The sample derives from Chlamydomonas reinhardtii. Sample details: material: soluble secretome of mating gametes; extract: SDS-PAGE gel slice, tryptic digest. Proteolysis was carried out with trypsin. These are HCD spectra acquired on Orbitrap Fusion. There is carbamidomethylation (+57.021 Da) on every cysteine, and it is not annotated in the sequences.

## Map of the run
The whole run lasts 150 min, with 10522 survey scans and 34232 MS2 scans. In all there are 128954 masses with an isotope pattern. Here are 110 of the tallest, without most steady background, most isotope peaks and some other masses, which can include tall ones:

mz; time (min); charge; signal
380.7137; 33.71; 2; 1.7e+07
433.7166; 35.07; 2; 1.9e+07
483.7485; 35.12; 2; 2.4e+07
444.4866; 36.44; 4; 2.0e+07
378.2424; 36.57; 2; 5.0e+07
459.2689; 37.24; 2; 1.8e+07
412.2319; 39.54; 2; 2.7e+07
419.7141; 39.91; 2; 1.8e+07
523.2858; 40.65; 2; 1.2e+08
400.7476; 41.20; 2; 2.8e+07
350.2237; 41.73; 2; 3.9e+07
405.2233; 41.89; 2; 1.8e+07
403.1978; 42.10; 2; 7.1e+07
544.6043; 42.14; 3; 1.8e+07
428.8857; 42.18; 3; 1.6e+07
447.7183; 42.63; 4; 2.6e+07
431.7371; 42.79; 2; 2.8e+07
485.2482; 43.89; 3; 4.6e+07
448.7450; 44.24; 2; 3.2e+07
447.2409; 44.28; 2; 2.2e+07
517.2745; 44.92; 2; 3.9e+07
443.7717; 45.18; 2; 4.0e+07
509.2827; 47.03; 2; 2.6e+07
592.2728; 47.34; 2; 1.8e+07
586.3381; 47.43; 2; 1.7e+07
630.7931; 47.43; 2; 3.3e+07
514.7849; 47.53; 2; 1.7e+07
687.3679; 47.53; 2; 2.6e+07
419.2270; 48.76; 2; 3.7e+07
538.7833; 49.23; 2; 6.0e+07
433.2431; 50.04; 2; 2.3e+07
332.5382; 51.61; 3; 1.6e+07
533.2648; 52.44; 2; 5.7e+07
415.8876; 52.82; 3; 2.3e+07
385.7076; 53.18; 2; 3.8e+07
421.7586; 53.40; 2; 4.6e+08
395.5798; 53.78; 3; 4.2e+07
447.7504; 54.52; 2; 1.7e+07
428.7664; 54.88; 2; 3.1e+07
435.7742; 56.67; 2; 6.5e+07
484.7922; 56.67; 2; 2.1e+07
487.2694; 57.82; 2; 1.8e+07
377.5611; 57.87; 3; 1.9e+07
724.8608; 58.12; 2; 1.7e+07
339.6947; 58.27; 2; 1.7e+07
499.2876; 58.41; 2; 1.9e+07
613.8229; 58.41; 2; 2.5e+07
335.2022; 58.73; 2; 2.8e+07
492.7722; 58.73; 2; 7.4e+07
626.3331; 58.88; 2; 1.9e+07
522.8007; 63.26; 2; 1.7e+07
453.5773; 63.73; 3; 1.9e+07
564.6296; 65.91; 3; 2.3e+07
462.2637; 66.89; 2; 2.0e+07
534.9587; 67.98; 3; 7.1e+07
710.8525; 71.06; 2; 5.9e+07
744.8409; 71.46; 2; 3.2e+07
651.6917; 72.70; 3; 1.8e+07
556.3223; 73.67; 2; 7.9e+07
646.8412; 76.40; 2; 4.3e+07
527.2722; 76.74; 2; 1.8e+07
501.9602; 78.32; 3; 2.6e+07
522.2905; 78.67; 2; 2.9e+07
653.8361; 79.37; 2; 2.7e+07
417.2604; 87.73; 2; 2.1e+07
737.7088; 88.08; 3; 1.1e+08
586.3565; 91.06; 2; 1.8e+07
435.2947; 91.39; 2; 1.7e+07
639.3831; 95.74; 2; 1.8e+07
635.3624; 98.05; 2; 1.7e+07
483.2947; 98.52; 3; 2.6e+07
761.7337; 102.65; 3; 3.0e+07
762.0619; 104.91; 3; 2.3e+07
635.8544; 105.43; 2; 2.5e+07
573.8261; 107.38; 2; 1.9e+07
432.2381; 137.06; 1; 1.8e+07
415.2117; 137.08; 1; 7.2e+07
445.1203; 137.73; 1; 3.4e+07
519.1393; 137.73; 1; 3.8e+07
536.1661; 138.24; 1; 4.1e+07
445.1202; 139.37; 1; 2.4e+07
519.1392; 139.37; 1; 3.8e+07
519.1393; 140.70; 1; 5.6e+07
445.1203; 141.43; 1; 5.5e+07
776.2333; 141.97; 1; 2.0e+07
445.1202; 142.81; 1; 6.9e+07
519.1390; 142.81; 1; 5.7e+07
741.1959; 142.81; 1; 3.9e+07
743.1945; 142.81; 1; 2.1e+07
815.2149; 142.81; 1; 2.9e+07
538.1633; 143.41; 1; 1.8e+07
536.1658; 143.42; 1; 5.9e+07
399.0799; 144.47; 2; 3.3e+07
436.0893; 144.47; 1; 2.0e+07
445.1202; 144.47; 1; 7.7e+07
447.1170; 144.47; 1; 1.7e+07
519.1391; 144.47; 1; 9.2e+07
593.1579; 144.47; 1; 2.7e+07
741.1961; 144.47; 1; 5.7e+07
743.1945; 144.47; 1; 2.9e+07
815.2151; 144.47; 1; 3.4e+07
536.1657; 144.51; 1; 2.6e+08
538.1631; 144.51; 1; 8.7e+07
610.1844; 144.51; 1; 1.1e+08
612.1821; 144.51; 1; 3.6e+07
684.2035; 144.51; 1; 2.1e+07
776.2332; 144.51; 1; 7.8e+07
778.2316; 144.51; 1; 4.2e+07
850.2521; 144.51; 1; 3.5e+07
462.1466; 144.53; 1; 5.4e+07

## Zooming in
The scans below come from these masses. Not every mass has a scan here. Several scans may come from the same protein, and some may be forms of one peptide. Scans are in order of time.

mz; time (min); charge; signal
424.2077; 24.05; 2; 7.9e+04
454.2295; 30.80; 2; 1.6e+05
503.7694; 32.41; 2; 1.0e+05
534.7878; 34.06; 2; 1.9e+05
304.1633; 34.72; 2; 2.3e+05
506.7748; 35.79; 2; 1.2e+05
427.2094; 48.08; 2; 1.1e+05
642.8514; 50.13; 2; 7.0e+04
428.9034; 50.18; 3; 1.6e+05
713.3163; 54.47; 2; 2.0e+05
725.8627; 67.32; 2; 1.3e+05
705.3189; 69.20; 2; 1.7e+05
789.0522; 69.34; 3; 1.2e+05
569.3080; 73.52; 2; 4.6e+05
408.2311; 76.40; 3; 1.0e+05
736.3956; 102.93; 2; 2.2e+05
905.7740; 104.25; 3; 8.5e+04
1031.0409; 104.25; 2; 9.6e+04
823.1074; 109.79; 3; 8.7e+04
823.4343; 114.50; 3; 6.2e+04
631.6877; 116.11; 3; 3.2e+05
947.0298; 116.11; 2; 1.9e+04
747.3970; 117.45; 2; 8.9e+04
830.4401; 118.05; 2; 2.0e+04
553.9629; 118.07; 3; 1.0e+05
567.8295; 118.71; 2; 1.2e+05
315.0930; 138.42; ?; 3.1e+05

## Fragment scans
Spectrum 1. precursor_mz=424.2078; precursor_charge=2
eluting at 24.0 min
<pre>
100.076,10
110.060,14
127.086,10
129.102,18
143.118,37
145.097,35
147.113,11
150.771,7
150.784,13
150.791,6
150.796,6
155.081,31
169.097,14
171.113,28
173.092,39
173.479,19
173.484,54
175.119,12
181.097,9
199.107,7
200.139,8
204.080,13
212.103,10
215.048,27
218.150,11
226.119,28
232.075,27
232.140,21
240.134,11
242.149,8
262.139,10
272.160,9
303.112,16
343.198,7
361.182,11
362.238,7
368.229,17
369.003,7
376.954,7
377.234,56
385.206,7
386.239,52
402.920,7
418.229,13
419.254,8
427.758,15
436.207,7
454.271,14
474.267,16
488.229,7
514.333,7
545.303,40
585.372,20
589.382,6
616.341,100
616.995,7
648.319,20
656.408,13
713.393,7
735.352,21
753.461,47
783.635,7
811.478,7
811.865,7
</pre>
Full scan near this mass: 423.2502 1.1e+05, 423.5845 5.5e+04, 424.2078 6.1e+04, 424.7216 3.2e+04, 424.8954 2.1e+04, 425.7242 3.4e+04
Plausible peptides:
#1 ACAALEGR | 99%
What each peak is: y1 (175.119), y2 (232.140), y3 (361.182), y4 (474.267), y5 (545.303), y6 (616.341), b2 (232.075), b3 (303.112), a2 (204.080), int AALE (385.206)

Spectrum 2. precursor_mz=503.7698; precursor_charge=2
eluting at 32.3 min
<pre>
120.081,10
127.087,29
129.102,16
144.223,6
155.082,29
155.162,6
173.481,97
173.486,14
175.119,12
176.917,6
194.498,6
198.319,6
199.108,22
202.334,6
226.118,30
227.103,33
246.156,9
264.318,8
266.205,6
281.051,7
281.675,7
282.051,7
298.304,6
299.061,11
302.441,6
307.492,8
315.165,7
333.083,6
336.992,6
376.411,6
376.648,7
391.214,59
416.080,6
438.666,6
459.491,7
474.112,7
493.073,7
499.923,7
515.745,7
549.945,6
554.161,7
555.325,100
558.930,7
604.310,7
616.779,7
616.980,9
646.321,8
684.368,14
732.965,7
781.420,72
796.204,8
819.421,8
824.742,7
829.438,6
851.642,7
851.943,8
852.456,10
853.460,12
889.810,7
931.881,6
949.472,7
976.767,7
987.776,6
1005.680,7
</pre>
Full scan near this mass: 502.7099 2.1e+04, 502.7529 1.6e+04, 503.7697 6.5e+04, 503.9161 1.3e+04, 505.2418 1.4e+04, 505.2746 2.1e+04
Plausible peptides:
#1 GPAPEPSPVR | 99%
What each peak is: y1 (175.119), y5 (555.325), y6 (684.368), y7 (781.420), y7++ (391.214), y8 (852.456), b2 (155.082), b3 (226.118), a2 (127.087)

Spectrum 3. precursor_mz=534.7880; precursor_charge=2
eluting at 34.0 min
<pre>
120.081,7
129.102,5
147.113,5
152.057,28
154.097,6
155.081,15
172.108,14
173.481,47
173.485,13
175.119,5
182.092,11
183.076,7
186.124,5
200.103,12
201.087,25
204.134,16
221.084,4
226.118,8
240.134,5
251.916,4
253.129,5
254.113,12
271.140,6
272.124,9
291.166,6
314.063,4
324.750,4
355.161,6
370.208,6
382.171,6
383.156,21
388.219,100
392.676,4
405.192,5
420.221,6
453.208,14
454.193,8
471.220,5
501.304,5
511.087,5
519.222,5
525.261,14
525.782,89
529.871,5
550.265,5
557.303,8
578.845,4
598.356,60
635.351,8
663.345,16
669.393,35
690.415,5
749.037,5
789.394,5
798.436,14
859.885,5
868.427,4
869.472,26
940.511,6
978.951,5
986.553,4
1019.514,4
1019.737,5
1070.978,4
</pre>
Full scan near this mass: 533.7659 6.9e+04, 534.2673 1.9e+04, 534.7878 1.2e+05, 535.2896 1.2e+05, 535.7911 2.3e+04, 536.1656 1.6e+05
Plausible peptides:
#1 QAAEAPLPSGK | 99%
What each peak is: y1 (147.113), y2 (204.134), y3 (291.166), y4 (388.219), y5 (501.304), y6 (598.356), y7 (669.393), y8 (798.436), y9 (869.472), y10 (940.511), b2 (200.103), b3 (271.140), b5 (471.220), y1-H2O (129.102), y2-H2O (186.124), y4-H2O (370.208), b2-H2O (182.092), b2-NH3 (183.076), b3-H2O (253.129), b3-NH3 (254.113), b4-H2O (382.171), b4-NH3 (383.156), b5-H2O (453.208), b5-NH3 (454.193), b6-H2O (550.265), b7-H2O (663.345), a2 (172.108), precursor-H2O++ (525.782), int AE (201.087), int AAE (272.124)

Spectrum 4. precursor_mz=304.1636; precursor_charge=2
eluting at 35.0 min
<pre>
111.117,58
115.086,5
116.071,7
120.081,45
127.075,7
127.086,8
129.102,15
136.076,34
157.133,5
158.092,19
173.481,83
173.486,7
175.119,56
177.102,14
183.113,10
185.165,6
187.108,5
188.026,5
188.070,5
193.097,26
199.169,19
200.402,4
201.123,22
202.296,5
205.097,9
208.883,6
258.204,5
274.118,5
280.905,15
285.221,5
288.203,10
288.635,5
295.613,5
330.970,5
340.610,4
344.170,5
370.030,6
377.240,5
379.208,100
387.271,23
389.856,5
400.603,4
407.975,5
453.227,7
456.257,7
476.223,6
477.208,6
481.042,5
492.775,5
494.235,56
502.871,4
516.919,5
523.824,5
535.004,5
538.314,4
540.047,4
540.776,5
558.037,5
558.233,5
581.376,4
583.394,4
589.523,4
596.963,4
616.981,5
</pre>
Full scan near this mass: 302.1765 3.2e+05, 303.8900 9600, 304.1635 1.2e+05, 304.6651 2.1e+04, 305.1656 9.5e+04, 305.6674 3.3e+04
Plausible peptides: not identified

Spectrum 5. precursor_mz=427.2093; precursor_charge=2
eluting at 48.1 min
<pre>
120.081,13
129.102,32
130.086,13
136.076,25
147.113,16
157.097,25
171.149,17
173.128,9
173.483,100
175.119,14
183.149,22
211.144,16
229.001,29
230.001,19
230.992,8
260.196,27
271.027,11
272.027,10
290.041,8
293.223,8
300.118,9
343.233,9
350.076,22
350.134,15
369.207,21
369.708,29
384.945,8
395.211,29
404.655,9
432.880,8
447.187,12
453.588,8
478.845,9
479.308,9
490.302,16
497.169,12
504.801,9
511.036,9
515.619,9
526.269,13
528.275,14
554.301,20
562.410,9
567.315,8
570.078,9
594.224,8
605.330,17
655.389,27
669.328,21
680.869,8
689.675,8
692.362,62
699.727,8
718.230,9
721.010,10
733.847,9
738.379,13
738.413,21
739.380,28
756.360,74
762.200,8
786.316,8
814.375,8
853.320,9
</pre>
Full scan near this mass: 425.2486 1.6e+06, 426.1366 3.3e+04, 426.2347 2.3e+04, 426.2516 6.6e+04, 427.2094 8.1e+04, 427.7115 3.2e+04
Plausible peptides:
#1 PSDFM[Oxidation]LK | 99%
What each peak is: y1 (147.113), y2 (260.196), y4 (554.301), y5 (669.328), y6 (756.360), b3 (300.118), b4 (447.187), b5 (594.224), y1-H2O (129.102), y1-NH3 (130.086), y3-CH4SO (343.233), y4-CH4SO (490.302), y5-CH4SO (605.330), y6-CH4SO (692.362), a2 (157.097), precursor-CH4SO++ (395.211), int SDF (350.134), int SDFM[Oxidation] (497.169), Imm-F (120.081)

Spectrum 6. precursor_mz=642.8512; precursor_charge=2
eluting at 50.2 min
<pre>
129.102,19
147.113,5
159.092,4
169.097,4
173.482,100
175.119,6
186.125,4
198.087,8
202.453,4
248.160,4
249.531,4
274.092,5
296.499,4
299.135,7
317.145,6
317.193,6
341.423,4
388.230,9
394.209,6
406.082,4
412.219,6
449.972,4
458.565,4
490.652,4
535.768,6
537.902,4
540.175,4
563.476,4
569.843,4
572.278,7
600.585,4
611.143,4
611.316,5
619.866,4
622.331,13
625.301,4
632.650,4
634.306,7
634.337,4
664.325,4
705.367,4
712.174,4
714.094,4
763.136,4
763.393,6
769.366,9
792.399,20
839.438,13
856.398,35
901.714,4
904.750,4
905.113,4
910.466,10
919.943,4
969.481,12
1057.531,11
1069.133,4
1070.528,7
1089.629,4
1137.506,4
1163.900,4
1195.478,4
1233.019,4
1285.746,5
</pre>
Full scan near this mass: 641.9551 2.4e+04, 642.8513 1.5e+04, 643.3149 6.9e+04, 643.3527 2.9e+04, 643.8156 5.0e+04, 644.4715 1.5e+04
Plausible peptides:
#1 KVFFVTNNSTK | 90%
What each peak is: y1 (147.113), y2 (248.160), y6 (664.325), y7 (763.393), y8 (910.466), y9 (1057.531), y1-H2O (129.102), precursor-NH3++ (634.337)
Probably co-isolated: GSATLSM[Oxidation]AYAAAR (2+, m/z 643.31): y1 (175.119), b4 (317.145), y3 (317.193), y4 (388.230), y6 (622.331), y7 (769.366), y8 (856.398), y9 (969.481), y10 (1070.528)

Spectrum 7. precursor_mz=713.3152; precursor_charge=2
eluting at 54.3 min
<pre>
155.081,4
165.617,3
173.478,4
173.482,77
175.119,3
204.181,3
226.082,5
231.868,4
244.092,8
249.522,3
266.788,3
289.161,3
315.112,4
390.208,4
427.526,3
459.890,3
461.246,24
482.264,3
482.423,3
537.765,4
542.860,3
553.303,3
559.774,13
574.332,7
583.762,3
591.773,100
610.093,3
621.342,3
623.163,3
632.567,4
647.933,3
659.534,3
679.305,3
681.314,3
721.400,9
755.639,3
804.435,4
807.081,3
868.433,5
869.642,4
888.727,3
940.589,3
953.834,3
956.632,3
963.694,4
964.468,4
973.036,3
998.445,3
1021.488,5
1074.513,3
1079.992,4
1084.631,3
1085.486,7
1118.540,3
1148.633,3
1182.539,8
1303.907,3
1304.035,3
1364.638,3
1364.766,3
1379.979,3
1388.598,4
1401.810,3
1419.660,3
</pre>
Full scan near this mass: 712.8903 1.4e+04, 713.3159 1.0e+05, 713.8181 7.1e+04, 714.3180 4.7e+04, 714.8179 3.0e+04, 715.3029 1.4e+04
Plausible peptides:
#1 ENPGCM[Oxidation]FIATNR | 99%
What each peak is: y1 (175.119), y2 (289.161), y3 (390.208), y4 (461.246), y5 (574.332), y6 (721.400), y7 (868.433), y9 (1085.486), y10 (1182.539), y10++ (591.773), b2 (244.092), y7-CH4SO (804.435), y8-CH4SO (964.468), y9-CH4SO (1021.488), y10-CH4SO (1118.540), y10-CH4SO++ (559.774), b2-H2O (226.082), precursor-CH4SO++ (681.314), int PG (155.081), int PGC (315.112)

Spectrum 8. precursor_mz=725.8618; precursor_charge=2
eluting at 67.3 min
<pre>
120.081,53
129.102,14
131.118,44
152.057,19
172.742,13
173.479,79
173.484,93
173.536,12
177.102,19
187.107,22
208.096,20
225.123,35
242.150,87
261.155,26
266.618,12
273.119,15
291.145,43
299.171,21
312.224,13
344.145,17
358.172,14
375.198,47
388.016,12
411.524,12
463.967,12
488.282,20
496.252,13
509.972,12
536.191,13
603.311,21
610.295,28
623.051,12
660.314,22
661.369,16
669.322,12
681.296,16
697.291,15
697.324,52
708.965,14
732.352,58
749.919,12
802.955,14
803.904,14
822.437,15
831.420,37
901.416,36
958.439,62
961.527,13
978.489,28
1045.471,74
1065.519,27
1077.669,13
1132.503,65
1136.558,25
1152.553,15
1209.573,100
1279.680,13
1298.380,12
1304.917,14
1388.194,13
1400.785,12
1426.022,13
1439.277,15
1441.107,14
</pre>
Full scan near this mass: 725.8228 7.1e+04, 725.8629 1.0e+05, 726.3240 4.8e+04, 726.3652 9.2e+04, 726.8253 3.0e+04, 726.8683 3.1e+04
Plausible peptides:
#1 LQGSSFVEDINNK | 99%
What each peak is: y2 (261.155), y3 (375.198), y4 (488.282), y5 (603.311), y6 (732.352), y7 (831.420), y8 (978.489), y9 (1065.519), y10 (1152.553), y11 (1209.573), y12++ (669.322), b2 (242.150), b3 (299.171), y1-H2O (129.102), y3-NH3 (358.172), y12-H2O++ (660.314), b2-NH3 (225.123), int QGS (273.119), int VED (344.145), Imm-F (120.081)

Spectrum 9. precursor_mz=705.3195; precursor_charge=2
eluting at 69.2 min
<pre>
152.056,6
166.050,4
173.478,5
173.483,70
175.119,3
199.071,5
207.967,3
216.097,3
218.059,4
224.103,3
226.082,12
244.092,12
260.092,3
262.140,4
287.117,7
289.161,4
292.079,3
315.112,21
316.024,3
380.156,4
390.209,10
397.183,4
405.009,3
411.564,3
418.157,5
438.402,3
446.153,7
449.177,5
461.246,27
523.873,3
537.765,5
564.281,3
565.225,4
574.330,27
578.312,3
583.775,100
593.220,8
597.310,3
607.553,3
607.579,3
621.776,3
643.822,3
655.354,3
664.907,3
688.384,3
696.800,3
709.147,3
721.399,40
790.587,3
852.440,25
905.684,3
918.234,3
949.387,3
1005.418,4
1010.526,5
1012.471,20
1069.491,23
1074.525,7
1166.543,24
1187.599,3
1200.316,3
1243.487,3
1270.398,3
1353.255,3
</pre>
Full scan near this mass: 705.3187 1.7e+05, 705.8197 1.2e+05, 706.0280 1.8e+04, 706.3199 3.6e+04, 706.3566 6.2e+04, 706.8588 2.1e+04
Relative to scan 7, this peptide measures about 15.99 Da lighter. Shared peaks include scan 7's b2, y1, y2, y3, y4, y5 and y6. Moved by the same mass, divided by the ion's charge: scan 7's y7 to 852.440, y9 to 1069.491, y10 to 1166.543, y10++ to 583.775.
Plausible peptides:
#1 ENPGCMFIATNR | 99%
What each peak is: y1 (175.119), y2 (289.161), y3 (390.209), y4 (461.246), y5 (574.330), y6 (721.399), y7 (852.440), y8 (1012.471), y9 (1069.491), y10 (1166.543), y10++ (583.775), b2 (244.092), b8 (949.387), b2-H2O (226.082), b4-H2O (380.156), a2 (216.097), precursor-NH3++ (696.800), int GC (218.059), int CM (292.079), int PGC (315.112), int PGCM (446.153), int PGCMF (593.220)

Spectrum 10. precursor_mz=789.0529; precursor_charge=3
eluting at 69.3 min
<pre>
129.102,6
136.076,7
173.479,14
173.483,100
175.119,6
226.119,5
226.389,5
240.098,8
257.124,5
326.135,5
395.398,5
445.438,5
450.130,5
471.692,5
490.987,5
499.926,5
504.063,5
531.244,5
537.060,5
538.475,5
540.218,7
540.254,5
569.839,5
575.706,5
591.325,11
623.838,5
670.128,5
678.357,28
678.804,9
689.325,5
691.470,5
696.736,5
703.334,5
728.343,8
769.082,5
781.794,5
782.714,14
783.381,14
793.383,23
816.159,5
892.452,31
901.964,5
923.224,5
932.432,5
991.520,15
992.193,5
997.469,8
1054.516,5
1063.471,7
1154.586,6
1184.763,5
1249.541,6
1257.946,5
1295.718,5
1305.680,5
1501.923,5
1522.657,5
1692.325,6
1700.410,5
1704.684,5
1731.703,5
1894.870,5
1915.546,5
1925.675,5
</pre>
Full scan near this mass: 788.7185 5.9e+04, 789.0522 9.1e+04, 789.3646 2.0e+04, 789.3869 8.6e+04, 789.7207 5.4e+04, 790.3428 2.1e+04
Plausible peptides:
#1 QQWDKPQAGGNYVVDSPGVYR picked at isotope +1 | 90%
What each peak is: y1 (175.119), y5 (591.325), y6 (678.357), y7 (793.383), y8 (892.452), y9 (991.520), y10 (1154.586), y19++ (1054.516), b2 (257.124), b6 (783.381), b2-NH3 (240.098), b4-H2O (540.218), b10-NH3++ (540.254), b12-NH3++ (678.804), b13-NH3++ (728.343), precursor-H2O+++ (782.714), Imm-Y (136.076)

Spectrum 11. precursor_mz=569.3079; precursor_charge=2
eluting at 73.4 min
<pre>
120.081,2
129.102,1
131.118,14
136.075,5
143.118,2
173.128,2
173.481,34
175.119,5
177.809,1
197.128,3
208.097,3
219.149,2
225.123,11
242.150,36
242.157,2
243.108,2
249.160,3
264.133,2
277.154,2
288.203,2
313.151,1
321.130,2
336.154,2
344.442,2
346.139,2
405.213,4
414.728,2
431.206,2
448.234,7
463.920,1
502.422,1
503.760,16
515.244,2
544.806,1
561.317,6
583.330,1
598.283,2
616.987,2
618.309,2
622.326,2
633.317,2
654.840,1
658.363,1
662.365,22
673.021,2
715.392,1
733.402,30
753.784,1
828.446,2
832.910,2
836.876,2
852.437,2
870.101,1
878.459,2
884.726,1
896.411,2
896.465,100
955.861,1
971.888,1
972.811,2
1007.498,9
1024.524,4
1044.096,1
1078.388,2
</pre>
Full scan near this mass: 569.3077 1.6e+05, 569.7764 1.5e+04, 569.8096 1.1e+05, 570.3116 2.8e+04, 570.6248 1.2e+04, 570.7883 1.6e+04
Plausible peptides:
#1 IQYATLCIR | 99%
What each peak is: y1 (175.119), y2 (288.203), y3 (448.234), y4 (561.317), y5 (662.365), y6 (733.402), y7 (896.465), y8 (1024.524), b2 (242.150), b3 (405.213), y3-NH3 (431.206), y6-H2O (715.392), y7-H2O (878.459), y8-NH3 (1007.498), y8-H2O++ (503.760), b2-NH3 (225.123), int YAT (336.154), Imm-Y (136.075)

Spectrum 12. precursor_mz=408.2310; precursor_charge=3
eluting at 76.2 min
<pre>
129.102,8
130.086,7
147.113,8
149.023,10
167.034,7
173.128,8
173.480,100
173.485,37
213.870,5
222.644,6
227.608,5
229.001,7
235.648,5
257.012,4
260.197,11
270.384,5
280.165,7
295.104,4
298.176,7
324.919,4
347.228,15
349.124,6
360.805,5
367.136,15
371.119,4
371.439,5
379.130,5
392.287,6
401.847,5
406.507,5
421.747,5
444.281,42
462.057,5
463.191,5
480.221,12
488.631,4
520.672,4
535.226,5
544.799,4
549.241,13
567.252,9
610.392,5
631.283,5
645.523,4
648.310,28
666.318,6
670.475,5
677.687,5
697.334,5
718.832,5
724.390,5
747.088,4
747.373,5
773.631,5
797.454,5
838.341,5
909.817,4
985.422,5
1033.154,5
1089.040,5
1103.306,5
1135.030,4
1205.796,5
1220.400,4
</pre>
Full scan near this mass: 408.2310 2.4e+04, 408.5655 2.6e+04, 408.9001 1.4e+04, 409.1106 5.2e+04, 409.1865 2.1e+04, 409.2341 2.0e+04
Plausible peptides:
#1 DNHLSVIPSLK | 99%
What each peak is: y1 (147.113), y2 (260.197), y3 (347.228), y4 (444.281), y4++ (222.644), b3 (367.136), b4 (480.221), b5 (567.252), b6 (666.318), y1-H2O (129.102), y1-NH3 (130.086), b3-H2O (349.124), b4-NH3 (463.191), b5-H2O (549.241), b6-H2O (648.310), int IPS-H2O (280.165), int IPS (298.176)

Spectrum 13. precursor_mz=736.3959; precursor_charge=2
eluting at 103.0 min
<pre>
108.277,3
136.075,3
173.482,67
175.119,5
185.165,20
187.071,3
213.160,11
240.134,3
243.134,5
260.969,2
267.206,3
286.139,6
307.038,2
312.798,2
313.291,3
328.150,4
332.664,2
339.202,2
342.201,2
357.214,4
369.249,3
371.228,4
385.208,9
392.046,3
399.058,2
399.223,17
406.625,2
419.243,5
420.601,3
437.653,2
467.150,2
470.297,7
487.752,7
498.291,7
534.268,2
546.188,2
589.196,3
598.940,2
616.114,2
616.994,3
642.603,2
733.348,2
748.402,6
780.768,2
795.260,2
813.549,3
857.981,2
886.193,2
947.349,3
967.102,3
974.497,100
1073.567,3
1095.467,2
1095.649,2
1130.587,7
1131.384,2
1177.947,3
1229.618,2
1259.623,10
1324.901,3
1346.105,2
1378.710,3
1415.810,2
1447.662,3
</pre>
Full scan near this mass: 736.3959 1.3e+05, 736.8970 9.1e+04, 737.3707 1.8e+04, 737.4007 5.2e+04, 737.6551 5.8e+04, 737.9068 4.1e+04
Plausible peptides:
#1 VIEGVPETLDMLR | 99%
What each peak is: y1 (175.119), y3 (419.243), y4 (534.268), y6 (748.402), y8 (974.497), y8++ (487.752), y9 (1073.567), y10 (1130.587), y11 (1259.623), b2 (213.160), b3 (342.201), b4 (399.223), b5 (498.291), a2 (185.165), a4 (371.228), a5 (470.297), int EG (187.071), int IE (243.134), int EGV (286.139), int PET (328.150)

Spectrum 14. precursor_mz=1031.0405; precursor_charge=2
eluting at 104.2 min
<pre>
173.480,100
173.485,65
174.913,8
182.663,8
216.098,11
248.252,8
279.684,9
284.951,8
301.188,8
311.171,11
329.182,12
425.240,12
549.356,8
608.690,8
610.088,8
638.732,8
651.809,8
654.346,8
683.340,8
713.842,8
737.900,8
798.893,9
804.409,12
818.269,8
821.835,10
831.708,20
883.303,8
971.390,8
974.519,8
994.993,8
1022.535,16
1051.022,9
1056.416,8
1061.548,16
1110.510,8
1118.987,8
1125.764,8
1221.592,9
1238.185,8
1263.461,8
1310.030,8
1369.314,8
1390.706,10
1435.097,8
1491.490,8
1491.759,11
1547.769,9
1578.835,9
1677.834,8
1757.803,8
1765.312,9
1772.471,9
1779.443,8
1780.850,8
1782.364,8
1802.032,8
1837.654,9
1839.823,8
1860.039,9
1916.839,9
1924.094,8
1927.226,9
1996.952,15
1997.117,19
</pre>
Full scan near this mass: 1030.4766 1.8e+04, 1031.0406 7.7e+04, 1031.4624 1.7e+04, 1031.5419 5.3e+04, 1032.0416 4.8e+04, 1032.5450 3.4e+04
Plausible peptides:
#1 QSILQTTDISGLGSLEEAAK | 90%
What each peak is: y8 (804.409), y10 (974.519), y11 (1061.548), y14 (1390.706), y15 (1491.759), b2 (216.098), b3 (329.182), b3-H2O (311.171), b4-NH3 (425.240), b6-NH3 (654.346), a3 (301.188), precursor-NH3++ (1022.535)

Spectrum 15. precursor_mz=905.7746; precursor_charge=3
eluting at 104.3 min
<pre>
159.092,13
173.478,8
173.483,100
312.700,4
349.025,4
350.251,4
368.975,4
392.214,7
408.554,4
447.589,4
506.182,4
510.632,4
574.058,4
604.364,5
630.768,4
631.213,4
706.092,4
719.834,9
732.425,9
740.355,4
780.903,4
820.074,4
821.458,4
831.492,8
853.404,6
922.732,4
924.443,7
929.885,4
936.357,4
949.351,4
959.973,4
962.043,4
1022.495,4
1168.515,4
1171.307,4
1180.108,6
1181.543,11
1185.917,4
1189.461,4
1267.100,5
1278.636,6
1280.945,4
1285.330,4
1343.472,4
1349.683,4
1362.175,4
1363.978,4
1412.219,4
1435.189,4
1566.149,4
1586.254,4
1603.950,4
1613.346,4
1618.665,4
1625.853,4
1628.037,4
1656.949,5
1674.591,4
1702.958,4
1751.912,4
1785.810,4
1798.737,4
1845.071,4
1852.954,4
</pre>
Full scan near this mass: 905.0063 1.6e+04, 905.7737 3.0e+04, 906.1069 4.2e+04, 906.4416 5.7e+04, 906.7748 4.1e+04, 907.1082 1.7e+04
Plausible peptides:
#1 DAVTHLTDAQEWAGNGSMVGAIVGSTK | 90%
What each peak is: y4 (392.214), y6 (604.364), y8 (732.425), y9 (831.492), b8 (853.404), b9 (924.443), b11 (1181.543), b13++ (719.834)

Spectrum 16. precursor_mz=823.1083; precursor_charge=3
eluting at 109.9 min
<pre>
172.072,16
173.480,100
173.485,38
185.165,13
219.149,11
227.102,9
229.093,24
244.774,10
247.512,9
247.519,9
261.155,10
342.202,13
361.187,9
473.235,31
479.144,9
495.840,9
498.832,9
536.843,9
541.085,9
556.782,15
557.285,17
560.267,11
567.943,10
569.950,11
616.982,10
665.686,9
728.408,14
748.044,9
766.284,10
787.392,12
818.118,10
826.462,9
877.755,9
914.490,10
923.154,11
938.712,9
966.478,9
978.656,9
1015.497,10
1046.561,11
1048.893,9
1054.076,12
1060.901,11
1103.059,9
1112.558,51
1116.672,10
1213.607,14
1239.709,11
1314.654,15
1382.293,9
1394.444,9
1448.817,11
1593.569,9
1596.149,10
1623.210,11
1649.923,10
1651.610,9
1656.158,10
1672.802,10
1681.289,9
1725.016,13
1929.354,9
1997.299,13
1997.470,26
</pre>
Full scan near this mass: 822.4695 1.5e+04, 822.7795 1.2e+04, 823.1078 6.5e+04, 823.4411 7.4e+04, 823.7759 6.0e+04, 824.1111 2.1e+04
Plausible peptides:
#1 NGGLATALVLSGVTTPEVLNSPDNK | 90%
What each peak is: y2 (261.155), y4 (473.235), y5 (560.267), y7 (787.392), y9 (1015.497), y10 (1112.558), y10++ (556.782), y11 (1213.607), y12 (1314.654), b2 (172.072), b3 (229.093), int EVL (342.202), y10++ isotope (557.285)

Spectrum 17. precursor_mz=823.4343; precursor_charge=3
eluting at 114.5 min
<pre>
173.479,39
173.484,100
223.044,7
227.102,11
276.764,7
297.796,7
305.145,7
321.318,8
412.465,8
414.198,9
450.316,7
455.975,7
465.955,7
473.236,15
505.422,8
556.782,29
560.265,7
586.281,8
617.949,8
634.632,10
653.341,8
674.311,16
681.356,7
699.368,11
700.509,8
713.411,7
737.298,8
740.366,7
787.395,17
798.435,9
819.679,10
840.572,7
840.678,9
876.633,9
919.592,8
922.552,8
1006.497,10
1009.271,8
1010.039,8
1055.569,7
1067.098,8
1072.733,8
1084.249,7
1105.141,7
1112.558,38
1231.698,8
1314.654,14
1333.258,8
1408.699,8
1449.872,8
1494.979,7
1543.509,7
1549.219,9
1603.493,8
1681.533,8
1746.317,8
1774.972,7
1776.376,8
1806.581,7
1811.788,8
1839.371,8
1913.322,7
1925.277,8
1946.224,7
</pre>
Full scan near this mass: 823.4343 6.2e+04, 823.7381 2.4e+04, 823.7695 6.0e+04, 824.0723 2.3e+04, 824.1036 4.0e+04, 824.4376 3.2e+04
Relative to scan 16, the neutral mass is about 0.98 Da heavier. The peaks in common include scan 16's y4, y5, y7, y10, y10++ and y12.
Plausible peptides:
#1 N[Deamidated]GGLATALVLSGVTTPEVLNSPDNK | 85%
What each peak is: y4 (473.236), y5 (560.265), y6 (674.311), y7 (787.395), y10 (1112.558), y10++ (556.782), y12 (1314.654), b5 (414.198), b7 (586.281), b8 (699.368), b9 (798.435), b12 (1055.569), b8-H2O (681.356)

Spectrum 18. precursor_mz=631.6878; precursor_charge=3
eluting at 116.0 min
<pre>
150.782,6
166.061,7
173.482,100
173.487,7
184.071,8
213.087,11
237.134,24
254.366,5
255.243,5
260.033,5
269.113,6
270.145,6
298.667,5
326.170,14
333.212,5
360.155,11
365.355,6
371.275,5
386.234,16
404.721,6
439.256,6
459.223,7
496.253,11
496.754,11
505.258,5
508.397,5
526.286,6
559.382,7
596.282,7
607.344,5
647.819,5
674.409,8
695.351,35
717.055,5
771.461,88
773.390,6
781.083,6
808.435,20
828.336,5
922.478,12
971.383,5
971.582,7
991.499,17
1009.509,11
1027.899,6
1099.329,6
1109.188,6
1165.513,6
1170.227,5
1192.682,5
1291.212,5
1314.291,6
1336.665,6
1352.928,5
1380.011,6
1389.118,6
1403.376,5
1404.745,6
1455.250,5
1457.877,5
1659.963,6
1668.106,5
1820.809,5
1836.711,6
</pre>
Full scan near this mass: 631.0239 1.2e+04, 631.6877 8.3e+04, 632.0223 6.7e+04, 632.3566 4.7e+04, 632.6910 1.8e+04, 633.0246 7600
Plausible peptides:
#1 VHPDFVLNSLPDLLSVK | 99%
What each peak is: y3 (333.212), y5 (559.382), y6 (674.409), y7 (771.461), y7++ (386.234), y9 (971.582), b2 (237.134), b5 (596.282), b6 (695.351), b7 (808.435), b7++ (404.721), b8 (922.478), b9 (1009.509), b9++ (505.258), b9-H2O (991.499), b9-H2O++ (496.253), int PD (213.087), int LPD (326.170), int PDF (360.155), int LPDL (439.256), int PDFV (459.223), int PDLLS (526.286), b9-H2O++ isotope (496.754)

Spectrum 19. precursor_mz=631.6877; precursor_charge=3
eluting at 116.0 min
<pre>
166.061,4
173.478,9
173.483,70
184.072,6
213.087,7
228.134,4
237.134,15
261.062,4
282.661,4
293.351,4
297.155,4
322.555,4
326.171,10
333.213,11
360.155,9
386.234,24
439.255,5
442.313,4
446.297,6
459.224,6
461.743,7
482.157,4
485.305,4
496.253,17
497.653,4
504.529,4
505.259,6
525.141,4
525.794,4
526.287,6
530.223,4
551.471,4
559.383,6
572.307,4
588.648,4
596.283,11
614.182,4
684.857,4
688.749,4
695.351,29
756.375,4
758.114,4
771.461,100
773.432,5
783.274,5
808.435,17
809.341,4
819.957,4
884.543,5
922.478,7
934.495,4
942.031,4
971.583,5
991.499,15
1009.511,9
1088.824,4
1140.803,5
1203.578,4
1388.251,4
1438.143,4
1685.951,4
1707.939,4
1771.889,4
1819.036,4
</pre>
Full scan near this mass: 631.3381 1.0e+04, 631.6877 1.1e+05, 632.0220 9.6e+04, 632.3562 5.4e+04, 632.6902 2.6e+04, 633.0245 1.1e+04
The same precursor as scan 18 and at about the same time. The peaks in common include scan 18's b8, b9, b9++, y3, y5, y7, y7++ and y9.
Plausible peptides:
#1 VHPDFVLNSLPDLLSVK | 99%
What each peak is: y3 (333.213), y4 (446.297), y5 (559.383), y7 (771.461), y7++ (386.234), y8 (884.543), y9 (971.583), b2 (237.134), b5 (596.283), b6 (695.351), b7 (808.435), b8 (922.478), b8++ (461.743), b9 (1009.511), b9++ (505.259), y15-H2O++ (819.957), b9-H2O (991.499), b9-H2O++ (496.253), int PD (213.087), int LN (228.134), int LPD (326.171), int PDF (360.155), int LPDL (439.255), int PDFV (459.224), int PDLLS (526.287), int PDFVL (572.307)

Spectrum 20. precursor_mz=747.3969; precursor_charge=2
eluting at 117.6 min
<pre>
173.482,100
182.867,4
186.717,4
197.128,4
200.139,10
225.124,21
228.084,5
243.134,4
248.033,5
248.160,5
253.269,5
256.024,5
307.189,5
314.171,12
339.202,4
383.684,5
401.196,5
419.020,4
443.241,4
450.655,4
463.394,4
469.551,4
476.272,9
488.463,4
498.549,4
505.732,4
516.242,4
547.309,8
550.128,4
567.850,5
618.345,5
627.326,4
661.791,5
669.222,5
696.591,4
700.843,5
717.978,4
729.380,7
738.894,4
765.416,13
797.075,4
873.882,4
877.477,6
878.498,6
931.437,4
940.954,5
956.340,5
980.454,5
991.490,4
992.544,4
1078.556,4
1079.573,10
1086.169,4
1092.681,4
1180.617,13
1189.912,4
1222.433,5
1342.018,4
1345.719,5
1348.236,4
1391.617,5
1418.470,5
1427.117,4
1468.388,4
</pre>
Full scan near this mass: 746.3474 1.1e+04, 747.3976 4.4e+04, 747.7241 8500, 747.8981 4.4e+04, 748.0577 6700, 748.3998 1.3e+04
Plausible peptides:
#1 [Acetyl]-SLATSNIFAALDTK | 99%
What each peak is: y2 (248.160), y4 (476.272), y5 (547.309), y6 (618.345), y7 (765.416), y8 (878.498), y9 (992.544), y10 (1079.573), y11 (1180.617), b2 (243.134), b3 (314.171), b7 (729.380), b2-H2O (225.124)

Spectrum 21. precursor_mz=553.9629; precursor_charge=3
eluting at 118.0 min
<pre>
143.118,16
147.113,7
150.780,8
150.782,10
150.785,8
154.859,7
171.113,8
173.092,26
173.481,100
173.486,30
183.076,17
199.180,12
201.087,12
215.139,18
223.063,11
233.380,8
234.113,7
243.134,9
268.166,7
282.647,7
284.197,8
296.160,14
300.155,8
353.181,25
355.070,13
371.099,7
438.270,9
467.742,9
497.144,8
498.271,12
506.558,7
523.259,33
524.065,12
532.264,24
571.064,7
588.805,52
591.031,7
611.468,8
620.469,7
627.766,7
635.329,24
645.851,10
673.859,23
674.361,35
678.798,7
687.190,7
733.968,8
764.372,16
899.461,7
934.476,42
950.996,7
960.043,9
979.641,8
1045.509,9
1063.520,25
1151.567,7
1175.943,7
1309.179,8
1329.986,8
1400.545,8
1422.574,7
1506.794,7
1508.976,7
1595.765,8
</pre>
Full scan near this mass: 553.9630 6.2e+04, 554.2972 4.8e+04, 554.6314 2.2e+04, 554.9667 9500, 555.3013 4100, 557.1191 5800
Plausible peptides:
#1 EALGILEGLEHFGFK | 99%
What each peak is: y1 (147.113), y4 (498.271), y5 (635.329), y6 (764.372), y8 (934.476), y8++ (467.742), y9 (1063.520), y9++ (532.264), y10++ (588.805), y12++ (673.859), b2 (201.087), y9-H2O (1045.509), y9-H2O++ (523.259), b2-H2O (183.076), b3-H2O (296.160), b4-H2O (353.181), a2 (173.092), int LG-CO (143.118), int LG (171.113), int LE-CO (215.139), int LE (243.134), int LGI (284.197), int LEG (300.155), y12++ isotope (674.361)

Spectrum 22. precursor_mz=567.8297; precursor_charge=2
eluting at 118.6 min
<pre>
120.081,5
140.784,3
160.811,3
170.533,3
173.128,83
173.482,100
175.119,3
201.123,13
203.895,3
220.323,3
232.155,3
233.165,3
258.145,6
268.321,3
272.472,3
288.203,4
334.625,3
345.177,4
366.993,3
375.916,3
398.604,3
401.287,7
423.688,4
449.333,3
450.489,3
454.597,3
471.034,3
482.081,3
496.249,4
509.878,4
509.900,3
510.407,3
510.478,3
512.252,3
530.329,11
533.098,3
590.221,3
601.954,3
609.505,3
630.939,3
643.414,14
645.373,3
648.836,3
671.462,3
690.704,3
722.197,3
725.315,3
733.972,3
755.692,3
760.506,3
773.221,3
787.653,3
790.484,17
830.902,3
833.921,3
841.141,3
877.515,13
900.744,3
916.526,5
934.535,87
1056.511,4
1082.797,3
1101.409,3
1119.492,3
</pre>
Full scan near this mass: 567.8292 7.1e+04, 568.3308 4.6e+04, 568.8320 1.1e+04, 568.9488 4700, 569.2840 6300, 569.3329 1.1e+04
Plausible peptides:
#1 SLGSFLELLR | 99%
What each peak is: y1 (175.119), y2 (288.203), y3 (401.287), y4 (530.329), y5 (643.414), y6 (790.484), y7 (877.515), y8 (934.535), b2 (201.123), b3 (258.145), b4 (345.177), y8-H2O (916.526), a2 (173.128), Imm-F (120.081)

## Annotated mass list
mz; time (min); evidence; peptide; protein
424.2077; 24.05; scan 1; ACAALEGR; Mg-protoporphyrin IX chelatase (A8I531)
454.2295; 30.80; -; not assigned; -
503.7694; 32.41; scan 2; GPAPEPSPVR; PsbP C-terminal domain-containing protein (A8HRE4)
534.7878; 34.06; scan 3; QAAEAPLPSGK; Sucrose phosphatase-like domain-containing protein (A0A2K3CMV5)
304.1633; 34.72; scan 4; not assigned; -
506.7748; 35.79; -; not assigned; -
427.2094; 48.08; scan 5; PSDFM[Oxidation]LK; Pgp1
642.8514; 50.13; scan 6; KVFFVTNNSTK; Pgp1
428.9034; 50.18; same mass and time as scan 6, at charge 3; KVFFVTNNSTK; Pgp1
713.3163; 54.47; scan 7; ENPGCM[Oxidation]FIATNR; Pgp1
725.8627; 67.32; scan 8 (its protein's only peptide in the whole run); LQGSSFVEDINNK; Uncharacterized protein (A8HWY6) (rests on one peptide)
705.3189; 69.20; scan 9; ENPGCMFIATNR; Pgp1
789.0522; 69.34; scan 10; QQWDKPQAGGNYVVDSPGVYR picked at isotope +1; Sucrose phosphatase-like domain-containing protein (A0A2K3CMV5)
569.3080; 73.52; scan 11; IQYATLCIR; Pgp1
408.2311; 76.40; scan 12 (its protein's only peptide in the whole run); DNHLSVIPSLK; Protein phosphatase 1 regulatory subunit 7 (A8JDZ2) (rests on one peptide)
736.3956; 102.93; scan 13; VIEGVPETLDMLR; Pgp1
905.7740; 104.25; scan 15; DAVTHLTDAQEWAGNGSMVGAIVGSTK; Pgp1
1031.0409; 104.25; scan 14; QSILQTTDISGLGSLEEAAK; PsbP C-terminal domain-containing protein (A8HRE4)
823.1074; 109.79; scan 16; NGGLATALVLSGVTTPEVLNSPDNK; Pgp1
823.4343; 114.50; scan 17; N[Deamidated]GGLATALVLSGVTTPEVLNSPDNK; Pgp1
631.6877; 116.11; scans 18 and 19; VHPDFVLNSLPDLLSVK; Pgp1
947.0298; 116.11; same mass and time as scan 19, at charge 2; VHPDFVLNSLPDLLSVK; Pgp1
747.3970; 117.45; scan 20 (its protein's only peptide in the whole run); [Acetyl]-SLATSNIFAALDTK; Uncharacterized protein (A0A2K3D2W6) (rests on one peptide)
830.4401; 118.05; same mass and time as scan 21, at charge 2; EALGILEGLEHFGFK; Sucrose phosphatase-like domain-containing protein (A0A2K3CMV5)
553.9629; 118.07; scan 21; EALGILEGLEHFGFK; Sucrose phosphatase-like domain-containing protein (A0A2K3CMV5)
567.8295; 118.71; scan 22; SLGSFLELLR; Sucrose phosphatase-like domain-containing protein (A0A2K3CMV5)
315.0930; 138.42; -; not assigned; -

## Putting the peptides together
- Scans 2 and 14: 2 peptides of PsbP C-terminal domain-containing protein (CHLRE_13g564050v5, A8HRE4). These scans cover residues 120-129 and 153-172 of its 268 residues.
- Scans 3, 10, 21 and 22: 4 peptides of Sucrose phosphatase-like domain-containing protein (CHLRE_36g759647v5, A0A2K3CMV5). These scans cover residues 120-140, 196-205, 393-403 and 413-427 of its 427 residues.
- Scans 5, 6, 7, 9, 11, 13, 15, 16, 17, 18 and 19: 8 peptides of phosphoglycolate phosphatase (Pgp1, Q948T5). These scans cover residues 63-75, 80-90, 191-238, 247-253 and 282-323 of its 330 residues.